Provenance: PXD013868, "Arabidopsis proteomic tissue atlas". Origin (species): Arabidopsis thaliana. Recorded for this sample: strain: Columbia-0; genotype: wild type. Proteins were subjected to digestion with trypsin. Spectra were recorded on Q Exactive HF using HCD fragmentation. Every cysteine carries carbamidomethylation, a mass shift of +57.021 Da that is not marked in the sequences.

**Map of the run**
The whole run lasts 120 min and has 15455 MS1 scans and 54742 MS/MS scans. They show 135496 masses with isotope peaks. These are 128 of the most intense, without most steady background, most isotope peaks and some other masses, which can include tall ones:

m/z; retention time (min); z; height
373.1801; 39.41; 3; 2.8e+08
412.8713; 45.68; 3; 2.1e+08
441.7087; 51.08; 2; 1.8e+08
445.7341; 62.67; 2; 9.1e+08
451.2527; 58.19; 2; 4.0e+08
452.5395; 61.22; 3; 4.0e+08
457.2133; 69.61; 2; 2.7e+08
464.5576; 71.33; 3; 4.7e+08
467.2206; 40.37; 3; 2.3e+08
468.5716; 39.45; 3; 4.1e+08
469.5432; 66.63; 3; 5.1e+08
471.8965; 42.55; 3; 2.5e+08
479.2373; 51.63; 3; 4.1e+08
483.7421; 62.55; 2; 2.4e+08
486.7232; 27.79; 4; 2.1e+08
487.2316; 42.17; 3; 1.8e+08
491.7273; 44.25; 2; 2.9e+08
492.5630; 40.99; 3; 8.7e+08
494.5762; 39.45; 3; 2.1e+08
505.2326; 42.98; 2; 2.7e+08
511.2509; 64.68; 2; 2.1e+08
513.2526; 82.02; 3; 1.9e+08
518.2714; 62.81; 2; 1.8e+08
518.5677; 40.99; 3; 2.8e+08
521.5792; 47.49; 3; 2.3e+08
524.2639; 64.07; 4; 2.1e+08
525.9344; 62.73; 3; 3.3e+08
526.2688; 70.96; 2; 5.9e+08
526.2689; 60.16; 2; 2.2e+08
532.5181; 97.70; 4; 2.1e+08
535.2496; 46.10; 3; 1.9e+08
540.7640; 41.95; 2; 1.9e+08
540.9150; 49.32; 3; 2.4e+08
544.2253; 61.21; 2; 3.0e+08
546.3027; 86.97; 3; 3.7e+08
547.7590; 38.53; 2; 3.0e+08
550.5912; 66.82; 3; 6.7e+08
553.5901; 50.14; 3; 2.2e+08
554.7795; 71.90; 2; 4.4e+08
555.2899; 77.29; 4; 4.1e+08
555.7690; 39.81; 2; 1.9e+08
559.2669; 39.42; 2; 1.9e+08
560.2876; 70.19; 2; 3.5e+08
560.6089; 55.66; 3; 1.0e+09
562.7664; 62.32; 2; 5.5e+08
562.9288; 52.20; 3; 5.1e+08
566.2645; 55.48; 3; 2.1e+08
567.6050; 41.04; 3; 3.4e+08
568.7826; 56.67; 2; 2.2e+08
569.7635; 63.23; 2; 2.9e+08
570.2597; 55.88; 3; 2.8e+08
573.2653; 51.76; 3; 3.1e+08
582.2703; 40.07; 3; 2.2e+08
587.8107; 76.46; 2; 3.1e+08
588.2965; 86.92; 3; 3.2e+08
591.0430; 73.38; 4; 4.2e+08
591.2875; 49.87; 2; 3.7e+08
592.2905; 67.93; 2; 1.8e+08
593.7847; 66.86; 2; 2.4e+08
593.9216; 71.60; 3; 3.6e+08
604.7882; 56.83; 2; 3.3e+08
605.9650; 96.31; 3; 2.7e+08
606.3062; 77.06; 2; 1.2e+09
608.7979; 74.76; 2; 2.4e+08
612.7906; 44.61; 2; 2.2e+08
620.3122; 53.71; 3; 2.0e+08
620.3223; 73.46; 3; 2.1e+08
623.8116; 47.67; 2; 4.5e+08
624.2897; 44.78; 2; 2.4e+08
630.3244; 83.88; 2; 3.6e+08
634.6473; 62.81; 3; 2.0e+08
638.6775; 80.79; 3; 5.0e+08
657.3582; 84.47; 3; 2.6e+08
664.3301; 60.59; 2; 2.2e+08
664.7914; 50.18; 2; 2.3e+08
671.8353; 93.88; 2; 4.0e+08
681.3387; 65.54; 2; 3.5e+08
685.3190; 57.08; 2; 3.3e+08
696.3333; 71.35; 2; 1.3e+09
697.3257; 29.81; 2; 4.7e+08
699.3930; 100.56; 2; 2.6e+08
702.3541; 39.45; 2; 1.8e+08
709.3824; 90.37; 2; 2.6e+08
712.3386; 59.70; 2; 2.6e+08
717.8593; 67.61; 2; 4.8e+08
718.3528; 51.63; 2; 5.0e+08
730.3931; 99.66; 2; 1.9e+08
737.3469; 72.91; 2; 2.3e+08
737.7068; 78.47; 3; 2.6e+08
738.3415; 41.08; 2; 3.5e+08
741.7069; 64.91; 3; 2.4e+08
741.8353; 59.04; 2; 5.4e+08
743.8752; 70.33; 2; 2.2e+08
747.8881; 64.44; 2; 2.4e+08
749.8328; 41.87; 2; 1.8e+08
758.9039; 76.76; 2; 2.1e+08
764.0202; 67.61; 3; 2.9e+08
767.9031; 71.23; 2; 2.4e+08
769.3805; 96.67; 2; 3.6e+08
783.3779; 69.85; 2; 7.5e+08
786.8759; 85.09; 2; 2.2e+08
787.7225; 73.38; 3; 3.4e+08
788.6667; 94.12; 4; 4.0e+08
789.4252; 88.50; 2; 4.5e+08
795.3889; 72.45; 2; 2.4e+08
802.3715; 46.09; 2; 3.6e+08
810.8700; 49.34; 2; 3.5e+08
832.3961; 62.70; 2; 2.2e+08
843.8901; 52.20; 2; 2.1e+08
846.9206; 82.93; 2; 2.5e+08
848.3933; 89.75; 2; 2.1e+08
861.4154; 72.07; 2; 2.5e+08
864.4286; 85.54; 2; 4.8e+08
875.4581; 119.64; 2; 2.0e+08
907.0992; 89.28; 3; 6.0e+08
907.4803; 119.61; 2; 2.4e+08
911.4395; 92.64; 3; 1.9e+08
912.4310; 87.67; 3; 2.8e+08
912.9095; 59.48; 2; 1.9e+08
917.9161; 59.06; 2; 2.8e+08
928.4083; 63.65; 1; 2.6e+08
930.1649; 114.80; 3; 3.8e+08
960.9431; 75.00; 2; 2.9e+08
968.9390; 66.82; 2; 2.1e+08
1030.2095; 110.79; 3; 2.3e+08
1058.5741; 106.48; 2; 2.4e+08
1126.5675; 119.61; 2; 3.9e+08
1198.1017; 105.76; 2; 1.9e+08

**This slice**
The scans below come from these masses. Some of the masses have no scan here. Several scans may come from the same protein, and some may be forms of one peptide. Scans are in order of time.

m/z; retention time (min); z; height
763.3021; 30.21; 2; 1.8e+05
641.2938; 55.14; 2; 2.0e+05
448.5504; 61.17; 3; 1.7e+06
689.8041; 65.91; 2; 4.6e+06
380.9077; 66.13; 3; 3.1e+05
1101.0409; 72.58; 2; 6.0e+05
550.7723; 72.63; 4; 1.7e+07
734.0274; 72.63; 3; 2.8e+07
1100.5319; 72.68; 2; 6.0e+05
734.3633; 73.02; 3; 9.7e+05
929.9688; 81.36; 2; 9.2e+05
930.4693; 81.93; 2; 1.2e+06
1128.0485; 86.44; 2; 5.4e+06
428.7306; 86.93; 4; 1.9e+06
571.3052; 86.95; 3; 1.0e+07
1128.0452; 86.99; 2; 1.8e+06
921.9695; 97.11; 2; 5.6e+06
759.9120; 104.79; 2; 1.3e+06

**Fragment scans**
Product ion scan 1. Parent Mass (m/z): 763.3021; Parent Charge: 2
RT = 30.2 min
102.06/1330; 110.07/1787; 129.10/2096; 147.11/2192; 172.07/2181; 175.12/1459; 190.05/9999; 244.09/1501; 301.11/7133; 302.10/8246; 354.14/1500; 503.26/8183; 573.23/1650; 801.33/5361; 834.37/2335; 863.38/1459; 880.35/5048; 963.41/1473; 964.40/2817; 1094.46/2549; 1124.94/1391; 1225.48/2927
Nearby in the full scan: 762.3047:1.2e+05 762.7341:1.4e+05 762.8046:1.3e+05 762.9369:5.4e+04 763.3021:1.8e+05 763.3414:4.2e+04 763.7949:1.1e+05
What each peak is:
  301.11 b3
  880.35 y8
  1225.48 y11
  147.11 y1
  172.07 b2
  129.10 y1-18
  102.06 E immonium
First choice: NGEMDVDEGCSQGK
Chance of being right: 90%

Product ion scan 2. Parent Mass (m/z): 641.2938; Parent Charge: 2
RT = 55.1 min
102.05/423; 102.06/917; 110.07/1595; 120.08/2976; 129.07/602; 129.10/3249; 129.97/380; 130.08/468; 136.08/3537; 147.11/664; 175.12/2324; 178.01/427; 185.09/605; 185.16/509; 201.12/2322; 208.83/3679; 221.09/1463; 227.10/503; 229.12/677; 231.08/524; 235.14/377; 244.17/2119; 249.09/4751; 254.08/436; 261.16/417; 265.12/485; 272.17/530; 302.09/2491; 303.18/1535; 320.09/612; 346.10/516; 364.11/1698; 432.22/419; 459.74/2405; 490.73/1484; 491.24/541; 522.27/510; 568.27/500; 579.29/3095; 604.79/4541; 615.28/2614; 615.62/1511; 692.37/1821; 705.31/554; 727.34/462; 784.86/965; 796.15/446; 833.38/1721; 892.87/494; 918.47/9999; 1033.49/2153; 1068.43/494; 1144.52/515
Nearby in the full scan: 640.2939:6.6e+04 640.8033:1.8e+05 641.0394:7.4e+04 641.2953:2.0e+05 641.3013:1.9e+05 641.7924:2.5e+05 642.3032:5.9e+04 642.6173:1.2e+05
What each peak is:
  918.47 y7
  249.09 b2
  579.29 y4
  120.08 F immonium
  459.74 y7^2
  175.12 y1
  1033.49 y8
  692.37 y5
  364.11 b3
  303.18 y2
  221.09 a2
  102.06 E immonium
  185.09 b2-64
  231.08 b2-18
  346.10 b3-18
  227.10 int(PE)
  432.22 y3
  261.16 int(IF)
First choice: M[Oxidation]TDPEIFEQR
Chance of being right: 99%

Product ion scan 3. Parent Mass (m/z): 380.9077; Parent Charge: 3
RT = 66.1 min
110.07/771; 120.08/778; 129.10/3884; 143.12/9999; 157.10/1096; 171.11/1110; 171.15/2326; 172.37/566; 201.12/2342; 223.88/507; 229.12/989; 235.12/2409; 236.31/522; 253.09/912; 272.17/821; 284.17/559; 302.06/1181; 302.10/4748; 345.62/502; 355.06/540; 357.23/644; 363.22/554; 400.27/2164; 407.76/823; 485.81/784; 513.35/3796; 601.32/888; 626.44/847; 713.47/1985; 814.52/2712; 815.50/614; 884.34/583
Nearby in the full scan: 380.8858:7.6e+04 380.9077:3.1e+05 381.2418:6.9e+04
What each peak is:
  143.12 a2
  129.10 int(GV-28)
  513.35 y4
  814.52 y7
  201.12 int(VT)
  400.27 y3
  713.47 y6
  171.11 b2
  157.10 int(GV)
  626.44 y5
  407.76 y7^2
  272.17 y2
  485.81 y9^2
  357.23 y6^2
First choice: GIGVTSILKPR
Chance of being right: 99%

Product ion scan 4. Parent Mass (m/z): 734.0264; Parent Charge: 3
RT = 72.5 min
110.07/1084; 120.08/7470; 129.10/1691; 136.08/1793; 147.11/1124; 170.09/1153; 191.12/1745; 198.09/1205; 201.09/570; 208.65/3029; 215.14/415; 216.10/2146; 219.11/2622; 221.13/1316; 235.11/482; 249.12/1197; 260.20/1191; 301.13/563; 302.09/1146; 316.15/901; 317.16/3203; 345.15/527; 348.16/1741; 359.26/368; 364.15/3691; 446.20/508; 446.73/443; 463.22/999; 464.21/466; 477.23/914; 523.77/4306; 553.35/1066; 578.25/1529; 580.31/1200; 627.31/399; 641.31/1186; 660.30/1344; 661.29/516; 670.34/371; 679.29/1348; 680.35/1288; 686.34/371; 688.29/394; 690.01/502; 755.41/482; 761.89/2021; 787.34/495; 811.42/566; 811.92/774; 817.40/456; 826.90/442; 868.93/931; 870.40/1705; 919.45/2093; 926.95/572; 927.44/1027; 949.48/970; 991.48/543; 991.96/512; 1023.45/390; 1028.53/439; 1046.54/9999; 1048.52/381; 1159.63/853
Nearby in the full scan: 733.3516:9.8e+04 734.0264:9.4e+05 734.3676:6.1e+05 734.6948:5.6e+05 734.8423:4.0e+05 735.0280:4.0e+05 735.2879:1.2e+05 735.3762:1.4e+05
What each peak is:
  1046.54 y10
  120.08 F immonium
  523.77 y10^2
  364.15 int(FTD)
  216.10 b3
  919.45 y17^2
  761.89 y14^2
  136.08 Y immonium
  129.10 y1-18
  660.30 b7-18
  221.13 int(TF-28)
  680.35 y13^2
  198.09 b3-18
  580.31 y11^2
  249.12 int(TF)
  260.20 y2
  147.11 y1
  110.07 H immonium
  553.35 y5
  463.22 int(FTDV)
  949.48 y9
  868.93 y16^2
  477.23 int(YAEI)
  1159.63 y11
  811.92 y15^2 13C
  201.09 int(AE)
  811.42 y15^2
  345.15 b4-18
  446.20 b5-18
  235.11 int(YA)
  755.41 y7
  464.21 b5
  446.73 y8^2
  1028.53 y10-18
  1023.45 b10-18
  359.26 y3
First choice: GGTFTDVYAEIPGHSDGHVLK
Chance of being right: 99%

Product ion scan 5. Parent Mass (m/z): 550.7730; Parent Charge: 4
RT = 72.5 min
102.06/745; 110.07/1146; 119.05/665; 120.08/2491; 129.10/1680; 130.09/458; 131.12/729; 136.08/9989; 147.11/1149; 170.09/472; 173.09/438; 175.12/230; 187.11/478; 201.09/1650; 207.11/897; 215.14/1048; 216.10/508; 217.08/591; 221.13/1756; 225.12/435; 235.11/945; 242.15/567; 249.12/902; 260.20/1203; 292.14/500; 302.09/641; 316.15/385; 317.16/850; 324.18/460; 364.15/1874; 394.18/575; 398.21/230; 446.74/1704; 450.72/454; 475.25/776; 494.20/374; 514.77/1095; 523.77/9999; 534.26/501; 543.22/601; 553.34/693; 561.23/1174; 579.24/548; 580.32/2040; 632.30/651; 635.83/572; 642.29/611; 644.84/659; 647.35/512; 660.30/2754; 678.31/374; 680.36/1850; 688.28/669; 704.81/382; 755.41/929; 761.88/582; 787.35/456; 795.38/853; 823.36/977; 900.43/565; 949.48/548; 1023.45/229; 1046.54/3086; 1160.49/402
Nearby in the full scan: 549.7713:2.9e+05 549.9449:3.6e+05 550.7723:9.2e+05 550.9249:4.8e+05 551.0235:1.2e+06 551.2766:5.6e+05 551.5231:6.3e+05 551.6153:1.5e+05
Same neutral mass as scan 4, at another charge and at about the same time. Shared peaks include that scan's y7, y8^2, y9, y10, y10^2, y11^2, y13^2 and y14^2.
What each peak is:
  523.77 y10^2
  136.08 Y immonium
  1046.54 y10
  660.30 b7-18
  120.08 F immonium
  580.32 y11^2
  364.15 int(FTD)
  680.36 y13^2
  221.13 int(TF-28)
  446.74 y8^2
  129.10 y1-18
  201.09 int(AE)
  260.20 y2
  561.23 b6-18
  147.11 y1
  110.07 H immonium
  514.77 y10-18^2
  823.36 b8-18
  235.11 int(YA)
  755.41 y7
  249.12 int(TF)
  207.11 int(YA-28)
  475.25 y9^2
  102.06 E immonium
  553.34 y5
  644.84 y12^2
  217.08 int(TD)
  761.88 y14^2
  635.83 y12-18^2
  579.24 b6
  949.48 y9
  216.10 b3
  292.14 int(PGH)
  130.09 y1-17
  173.09 int(AE-28)
  316.15 int(TDV)
  678.31 b7
  494.20 int(PGHSD)
  1023.45 b10-18
First choice: GGTFTDVYAEIPGHSDGHVLK
Chance of being right: 99%

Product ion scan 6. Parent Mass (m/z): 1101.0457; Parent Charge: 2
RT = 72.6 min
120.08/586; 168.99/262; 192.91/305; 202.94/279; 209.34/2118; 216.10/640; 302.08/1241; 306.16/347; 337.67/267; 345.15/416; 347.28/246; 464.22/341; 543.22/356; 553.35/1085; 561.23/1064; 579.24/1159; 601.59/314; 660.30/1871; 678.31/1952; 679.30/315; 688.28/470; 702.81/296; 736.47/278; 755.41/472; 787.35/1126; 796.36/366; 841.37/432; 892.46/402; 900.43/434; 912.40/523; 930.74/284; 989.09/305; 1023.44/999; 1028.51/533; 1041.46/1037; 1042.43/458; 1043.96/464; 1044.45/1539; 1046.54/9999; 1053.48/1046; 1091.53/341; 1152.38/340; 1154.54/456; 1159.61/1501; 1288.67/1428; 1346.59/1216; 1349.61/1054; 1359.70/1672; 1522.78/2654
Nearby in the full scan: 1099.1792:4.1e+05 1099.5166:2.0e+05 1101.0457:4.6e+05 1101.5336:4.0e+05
What each peak is:
  1046.54 y10
  1522.78 y14
  678.31 b7
  660.30 b7-18
  1359.70 y13
  1159.61 y11
  1288.67 y12
  579.24 b6
  553.35 y5
  561.23 b6-18
  1041.46 b10
  1023.44 b10-18
  216.10 b3
  120.08 F immonium
  912.40 b9
  755.41 y7
  1154.54 b11
  841.37 b8
  345.15 b4-18
  892.46 y8
  1091.53 prec-18^2
  464.22 b5
First choice: GGTFTDVYAEIPGHSDGHVLK as its M+1 isotope
Chance of being right: 99%

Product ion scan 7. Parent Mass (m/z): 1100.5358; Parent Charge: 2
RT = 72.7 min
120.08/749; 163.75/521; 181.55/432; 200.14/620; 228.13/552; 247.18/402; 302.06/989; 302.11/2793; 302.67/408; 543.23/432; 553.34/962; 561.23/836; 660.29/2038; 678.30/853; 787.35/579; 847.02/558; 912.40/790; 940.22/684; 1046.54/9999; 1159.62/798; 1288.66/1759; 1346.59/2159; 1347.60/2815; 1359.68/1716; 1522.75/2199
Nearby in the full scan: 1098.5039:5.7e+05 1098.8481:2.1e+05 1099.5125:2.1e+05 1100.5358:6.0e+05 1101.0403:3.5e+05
Same neutral mass as scan 4, at another charge and at about the same time. Shared peaks include scan 4's y5, y10 and y11.
What each peak is:
  1046.54 y10
  1522.75 y14
  660.29 b7-18
  1288.66 y12
  1359.68 y13
  553.34 y5
  678.30 b7
  561.23 b6-18
  1159.62 y11
  912.40 b9
  120.08 F immonium
First choice: GGTFTDVYAEIPGHSDGHVLK
Chance of being right: 90%

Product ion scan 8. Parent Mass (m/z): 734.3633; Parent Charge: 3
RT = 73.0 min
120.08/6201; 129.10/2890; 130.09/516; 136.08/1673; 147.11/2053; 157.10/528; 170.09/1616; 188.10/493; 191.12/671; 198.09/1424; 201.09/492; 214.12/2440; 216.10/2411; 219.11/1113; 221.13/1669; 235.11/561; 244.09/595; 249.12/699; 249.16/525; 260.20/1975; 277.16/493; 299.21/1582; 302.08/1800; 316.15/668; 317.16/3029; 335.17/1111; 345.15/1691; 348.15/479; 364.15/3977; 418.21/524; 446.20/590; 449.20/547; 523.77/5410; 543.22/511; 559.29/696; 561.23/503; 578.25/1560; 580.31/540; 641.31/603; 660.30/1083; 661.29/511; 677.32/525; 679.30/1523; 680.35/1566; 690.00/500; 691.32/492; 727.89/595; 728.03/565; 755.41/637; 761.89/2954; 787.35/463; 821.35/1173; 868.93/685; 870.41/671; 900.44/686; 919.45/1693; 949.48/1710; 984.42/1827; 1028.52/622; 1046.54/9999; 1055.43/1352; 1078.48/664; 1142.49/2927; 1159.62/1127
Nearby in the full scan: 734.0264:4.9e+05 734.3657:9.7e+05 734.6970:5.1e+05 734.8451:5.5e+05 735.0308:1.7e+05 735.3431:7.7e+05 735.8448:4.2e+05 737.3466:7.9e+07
What each peak is:
  1046.54 y10
  120.08 F immonium
  523.77 y10^2
  364.15 int(FTD)
  761.89 y14^2
  129.10 y1-18
  216.10 b3
  147.11 y1
  260.20 y2
  919.45 y17^2
  345.15 b4-18
  136.08 Y immonium
  221.13 int(TF-28)
  680.35 y13^2
  198.09 b3-18
  1159.62 y11
  660.30 b7-18
  249.12 int(TF)
  868.93 y16^2
  316.15 int(TDV)
  755.41 y7
  1028.52 y10-18
  446.20 b5-18
  728.03 prec-18^3
  235.11 int(YA)
  449.20 int(DVYA)
  580.31 y11^2
  130.09 y1-17
  561.23 b6-18
  188.10 a3
  201.09 int(AE)
First choice: GGTFTDVYAEIPGHSDGHVLK as its M+1 isotope
Chance of being right: 99%

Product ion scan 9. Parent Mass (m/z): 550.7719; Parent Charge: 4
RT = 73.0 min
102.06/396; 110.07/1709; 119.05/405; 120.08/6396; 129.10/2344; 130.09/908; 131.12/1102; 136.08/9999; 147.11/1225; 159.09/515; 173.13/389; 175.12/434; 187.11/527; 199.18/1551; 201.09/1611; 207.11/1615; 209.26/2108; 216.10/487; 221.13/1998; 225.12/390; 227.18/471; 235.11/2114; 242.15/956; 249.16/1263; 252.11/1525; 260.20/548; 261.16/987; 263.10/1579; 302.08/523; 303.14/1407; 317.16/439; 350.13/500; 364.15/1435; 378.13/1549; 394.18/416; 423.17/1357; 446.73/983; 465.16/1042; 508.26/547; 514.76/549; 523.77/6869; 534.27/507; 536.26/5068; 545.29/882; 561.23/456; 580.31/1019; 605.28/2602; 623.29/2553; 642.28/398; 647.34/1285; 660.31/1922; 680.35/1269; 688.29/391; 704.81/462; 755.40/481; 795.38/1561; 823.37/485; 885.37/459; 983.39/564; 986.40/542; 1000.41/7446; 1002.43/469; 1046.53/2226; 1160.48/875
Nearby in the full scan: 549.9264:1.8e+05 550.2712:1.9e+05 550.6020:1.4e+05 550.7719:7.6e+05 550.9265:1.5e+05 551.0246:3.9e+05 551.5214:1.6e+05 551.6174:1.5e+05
Same neutral mass as scan 4, in a different charge state. Recurring here: that scan's y1, y2, y7, y8^2, y10, y10^2, y11^2 and y13^2.
What each peak is:
  136.08 Y immonium
  523.77 y10^2
  120.08 F immonium
  129.10 y1-18
  1046.53 y10
  110.07 H immonium
  364.15 int(FTD)
  680.35 y13^2
  147.11 y1
  580.31 y11^2
  446.73 y8^2
  130.09 y1-17
  514.76 y10-18^2
  260.20 y2
  508.26 y14^3
  216.10 b3
  755.40 y7
  561.23 b6-18
  102.06 E immonium
First choice: GGTFTDVYAEIPGHSDGHVLK
Chance of being right: 99%

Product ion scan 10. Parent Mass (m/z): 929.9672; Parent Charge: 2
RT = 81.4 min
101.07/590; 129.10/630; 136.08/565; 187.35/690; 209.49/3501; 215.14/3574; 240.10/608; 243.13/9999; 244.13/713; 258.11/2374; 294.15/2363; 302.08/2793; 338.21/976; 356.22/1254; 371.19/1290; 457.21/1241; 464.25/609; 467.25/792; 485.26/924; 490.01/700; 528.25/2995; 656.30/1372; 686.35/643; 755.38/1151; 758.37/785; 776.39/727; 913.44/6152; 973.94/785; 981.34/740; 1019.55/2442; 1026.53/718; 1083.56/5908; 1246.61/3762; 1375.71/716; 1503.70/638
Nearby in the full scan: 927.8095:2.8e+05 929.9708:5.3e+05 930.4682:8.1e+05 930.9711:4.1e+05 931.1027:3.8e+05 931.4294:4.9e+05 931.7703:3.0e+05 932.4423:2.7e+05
What each peak is:
  243.13 b2
  913.44 y8
  1083.56 y10
  1246.61 y11
  215.14 a2
  528.25 y4
  1019.55 y10-64
  258.11 int(EQ)
  294.15 y2
  656.30 y5
  371.19 int(IEQ)
  356.22 b3
  457.21 y3
  755.38 y6
  338.21 b3-18
  485.26 b4
  467.25 b4-18
  758.37 b6-18
  776.39 b6
  1026.53 y9
  1503.70 y13
  129.10 y1-18
  464.25 y4-64
  240.10 int(EQ-18)
  101.07 Q immonium
  136.08 Y immonium
First choice: ELIEQYGLGTVQAYM[Oxidation]K
Chance of being right: 99%

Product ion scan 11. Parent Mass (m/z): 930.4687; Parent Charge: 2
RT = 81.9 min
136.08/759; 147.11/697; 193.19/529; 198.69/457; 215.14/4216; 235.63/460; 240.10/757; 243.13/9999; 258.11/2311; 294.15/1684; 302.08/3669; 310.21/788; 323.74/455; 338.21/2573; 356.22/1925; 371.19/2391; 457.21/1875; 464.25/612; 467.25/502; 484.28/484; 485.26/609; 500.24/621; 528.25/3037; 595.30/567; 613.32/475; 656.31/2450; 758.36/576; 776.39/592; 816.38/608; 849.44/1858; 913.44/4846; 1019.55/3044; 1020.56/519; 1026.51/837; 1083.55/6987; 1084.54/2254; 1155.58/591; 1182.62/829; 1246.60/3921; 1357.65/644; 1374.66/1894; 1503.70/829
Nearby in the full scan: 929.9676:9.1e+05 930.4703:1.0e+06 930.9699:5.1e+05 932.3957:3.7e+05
What each peak is:
  243.13 b2
  1083.55 y10
  913.44 y8
  215.14 a2
  1246.60 y11
  1019.55 y10-64
  528.25 y4
  338.21 b3-18
  656.31 y5
  371.19 int(IEQ)
  258.11 int(EQ)
  356.22 b3
  1374.66 y12
  457.21 y3
  849.44 y8-64
  294.15 y2
  1026.51 y9
  1182.62 y11-64
  1503.70 y13
  136.08 Y immonium
  240.10 int(EQ-18)
  147.11 y1
  1357.65 y12-17
  464.25 y4-64
  485.26 b4
  816.38 b7-17
  776.39 b6
  758.36 b6-18
  595.30 b5-18
  467.25 b4-18
  484.28 int(LIEQ)
  613.32 b5
First choice: ELIEQYGLGTVQAYM[Oxidation]K as its M+1 isotope
Chance of being right: 99%

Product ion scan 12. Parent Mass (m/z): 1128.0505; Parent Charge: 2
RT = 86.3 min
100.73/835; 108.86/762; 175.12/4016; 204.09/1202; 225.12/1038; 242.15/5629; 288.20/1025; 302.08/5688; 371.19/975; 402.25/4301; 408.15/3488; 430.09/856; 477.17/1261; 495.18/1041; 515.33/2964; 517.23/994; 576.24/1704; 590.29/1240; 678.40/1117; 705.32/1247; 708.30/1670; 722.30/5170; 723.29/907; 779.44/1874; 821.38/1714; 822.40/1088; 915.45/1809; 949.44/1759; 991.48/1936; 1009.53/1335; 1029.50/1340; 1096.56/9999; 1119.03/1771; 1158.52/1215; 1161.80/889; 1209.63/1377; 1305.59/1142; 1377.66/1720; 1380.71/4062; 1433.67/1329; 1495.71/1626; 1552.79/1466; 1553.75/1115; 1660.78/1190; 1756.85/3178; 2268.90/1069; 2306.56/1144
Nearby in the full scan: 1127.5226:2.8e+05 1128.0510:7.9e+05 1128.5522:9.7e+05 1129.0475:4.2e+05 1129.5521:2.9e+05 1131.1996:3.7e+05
What each peak is:
  1096.56 y9
  242.15 b2
  402.25 y3
  1380.71 y12
  175.12 y1
  1756.85 y16
  515.33 y4
  779.44 y6
  1119.03 prec-18^2
  1209.63 y10
  1009.53 y8
  678.40 y5
  225.12 b2-17
  288.20 y2
  371.19 b3
First choice: LQEQGFGDGNISTETYLNLR
Chance of being right: 99%

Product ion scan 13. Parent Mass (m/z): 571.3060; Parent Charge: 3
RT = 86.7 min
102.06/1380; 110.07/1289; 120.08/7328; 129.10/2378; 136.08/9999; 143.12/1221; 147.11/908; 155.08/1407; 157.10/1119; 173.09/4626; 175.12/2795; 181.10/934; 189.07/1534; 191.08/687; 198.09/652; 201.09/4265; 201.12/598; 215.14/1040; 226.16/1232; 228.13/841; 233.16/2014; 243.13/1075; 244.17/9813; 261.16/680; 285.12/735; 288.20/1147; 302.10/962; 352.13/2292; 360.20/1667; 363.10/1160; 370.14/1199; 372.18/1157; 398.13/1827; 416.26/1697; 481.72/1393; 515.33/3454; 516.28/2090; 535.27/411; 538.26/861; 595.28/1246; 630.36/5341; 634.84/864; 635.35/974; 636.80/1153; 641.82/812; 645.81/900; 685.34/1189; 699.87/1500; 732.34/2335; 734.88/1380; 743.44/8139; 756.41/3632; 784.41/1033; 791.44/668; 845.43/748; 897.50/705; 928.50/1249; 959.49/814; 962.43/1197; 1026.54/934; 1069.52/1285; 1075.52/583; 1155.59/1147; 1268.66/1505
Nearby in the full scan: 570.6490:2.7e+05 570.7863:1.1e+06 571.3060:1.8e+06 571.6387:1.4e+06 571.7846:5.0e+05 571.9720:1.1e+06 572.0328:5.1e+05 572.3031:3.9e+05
What each peak is:
  136.08 Y immonium
  244.17 y2
  173.09 a2
  201.09 b2
  756.41 y12^2
  129.10 y1-18
  699.87 y11^2
  102.06 E immonium
  734.88 b12^2
  110.07 H immonium
  928.50 y7
  226.16 y2-18
  685.34 b6
  372.18 int(ELE)
  784.41 b7
  635.35 y10^2
  147.11 y1
  791.44 y6
First choice: AELEEIVHYLRDPK
Chance of being right: 99%

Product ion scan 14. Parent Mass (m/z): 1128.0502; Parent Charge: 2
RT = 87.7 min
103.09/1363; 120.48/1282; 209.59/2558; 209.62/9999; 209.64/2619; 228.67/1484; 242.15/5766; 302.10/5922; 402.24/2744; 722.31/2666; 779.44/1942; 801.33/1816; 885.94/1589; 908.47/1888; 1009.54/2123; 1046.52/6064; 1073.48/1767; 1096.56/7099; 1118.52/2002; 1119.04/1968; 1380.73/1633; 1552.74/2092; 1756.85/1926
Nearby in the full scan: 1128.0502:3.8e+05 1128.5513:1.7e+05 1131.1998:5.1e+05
The same precursor as scan 12. Shared peaks include that scan's b2, y3, y6, y8, y9, y12 and y16.
What each peak is:
  1096.56 y9
  242.15 b2
  402.24 y3
  1009.54 y8
  1552.74 y14
  1119.04 prec-18^2
  779.44 y6
  1756.85 y16
  908.47 y7
  1380.73 y12
First choice: LQEQGFGDGNISTETYLNLR
Chance of being right: 90%

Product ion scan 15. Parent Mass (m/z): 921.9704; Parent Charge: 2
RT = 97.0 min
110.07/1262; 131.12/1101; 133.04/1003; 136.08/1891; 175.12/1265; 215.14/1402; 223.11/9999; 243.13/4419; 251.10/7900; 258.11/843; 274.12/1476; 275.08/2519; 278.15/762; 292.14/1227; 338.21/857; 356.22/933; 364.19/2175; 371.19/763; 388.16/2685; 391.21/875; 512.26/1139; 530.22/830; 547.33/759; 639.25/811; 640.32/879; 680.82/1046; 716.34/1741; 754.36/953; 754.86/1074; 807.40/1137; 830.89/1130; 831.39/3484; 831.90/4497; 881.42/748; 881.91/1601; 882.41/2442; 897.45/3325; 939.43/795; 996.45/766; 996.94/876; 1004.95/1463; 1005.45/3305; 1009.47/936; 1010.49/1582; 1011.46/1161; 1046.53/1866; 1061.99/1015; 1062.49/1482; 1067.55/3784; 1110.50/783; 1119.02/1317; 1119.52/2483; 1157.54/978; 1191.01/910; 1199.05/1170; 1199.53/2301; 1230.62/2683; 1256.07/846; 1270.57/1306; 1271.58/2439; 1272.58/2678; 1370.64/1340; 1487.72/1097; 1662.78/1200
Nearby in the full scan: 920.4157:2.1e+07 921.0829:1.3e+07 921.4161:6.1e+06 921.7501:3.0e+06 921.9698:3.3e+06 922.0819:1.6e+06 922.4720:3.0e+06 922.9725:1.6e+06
Against scan 10, the neutral mass is about 15.99 Da lighter. The peaks in common include that scan's b2 and b3. Shifted by that mass: scan 10's y2 to 278.15, y4 to 512.26, y8 to 897.45, y10 to 1067.55, y11 to 1230.62.
What each peak is:
  243.13 b2
  1067.55 y10
  897.45 y8
  1230.62 y11
  136.08 Y immonium
  215.14 a2
  512.26 y4
  1487.72 y13
  356.22 b3
  338.21 b3-18
  371.19 int(IEQ)
  278.15 y2
First choice: ELIEQYGLGTVQAYMK
Chance of being right: 99%

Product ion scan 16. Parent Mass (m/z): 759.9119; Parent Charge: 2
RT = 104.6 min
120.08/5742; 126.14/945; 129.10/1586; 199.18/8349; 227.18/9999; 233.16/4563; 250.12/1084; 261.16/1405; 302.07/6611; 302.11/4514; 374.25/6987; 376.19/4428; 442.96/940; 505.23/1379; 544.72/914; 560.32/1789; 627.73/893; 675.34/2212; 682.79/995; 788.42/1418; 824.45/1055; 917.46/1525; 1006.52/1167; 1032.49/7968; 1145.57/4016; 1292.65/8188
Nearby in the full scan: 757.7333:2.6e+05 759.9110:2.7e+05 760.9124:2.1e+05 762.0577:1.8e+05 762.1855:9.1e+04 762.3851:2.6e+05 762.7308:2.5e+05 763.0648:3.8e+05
What each peak is:
  227.18 b2
  199.18 a2
  1292.65 y12
  1032.49 y10
  374.25 b3
  120.08 F immonium
  233.16 int(IF-28)
  376.19 y4
  1145.57 y11
  675.34 y7
  560.32 y6
  917.46 y9
  788.42 y8
  261.16 int(IF)
  505.23 int(FIDE)
First choice: IIFIDEIDAIGGSR
Chance of being right: 99%

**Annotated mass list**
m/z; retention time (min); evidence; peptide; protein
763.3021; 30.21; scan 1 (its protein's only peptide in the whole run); NGEMDVDEGCSQGK; APC2 (rests on one peptide)
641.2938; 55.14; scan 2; M[Oxidation]TDPEIFEQR; OXP1
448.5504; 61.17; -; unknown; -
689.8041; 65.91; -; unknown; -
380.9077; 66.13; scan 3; GIGVTSILKPR; OXP1
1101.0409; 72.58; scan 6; GGTFTDVYAEIPGHSDGHVLK as its M+1 isotope; OXP1
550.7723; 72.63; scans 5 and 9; GGTFTDVYAEIPGHSDGHVLK; OXP1
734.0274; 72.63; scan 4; GGTFTDVYAEIPGHSDGHVLK; OXP1
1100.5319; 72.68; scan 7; GGTFTDVYAEIPGHSDGHVLK; OXP1
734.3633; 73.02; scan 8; GGTFTDVYAEIPGHSDGHVLK as its M+1 isotope; OXP1
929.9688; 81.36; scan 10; ELIEQYGLGTVQAYM[Oxidation]K; OXP1
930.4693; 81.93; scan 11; ELIEQYGLGTVQAYM[Oxidation]K as its M+1 isotope; OXP1
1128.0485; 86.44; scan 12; LQEQGFGDGNISTETYLNLR; OXP1
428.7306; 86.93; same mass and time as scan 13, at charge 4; AELEEIVHYLRDPK; FTSH4
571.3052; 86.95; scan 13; AELEEIVHYLRDPK; FTSH4
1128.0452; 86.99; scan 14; LQEQGFGDGNISTETYLNLR; OXP1
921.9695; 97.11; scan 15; ELIEQYGLGTVQAYMK; OXP1
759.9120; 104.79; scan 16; IIFIDEIDAIGGSR; FTSH4

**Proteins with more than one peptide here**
- Scans 2, 3, 4, 5, 6, 7, 8, 9, 10, 11, 12, 14 and 15: 5 peptides of 5-oxoprolinase 1 (OXP1, Q9FIZ7). These scans cover residues 16-36, 566-585, 638-648, 942-957 and 1154-1163 of its 1266 residues.
- Scans 13 and 16: 2 peptides of ATP-dependent zinc metalloprotease FTSH 4, mitochondrial (FTSH4, O80983). These scans cover residues 237-250 and 322-335 of its 717 residues.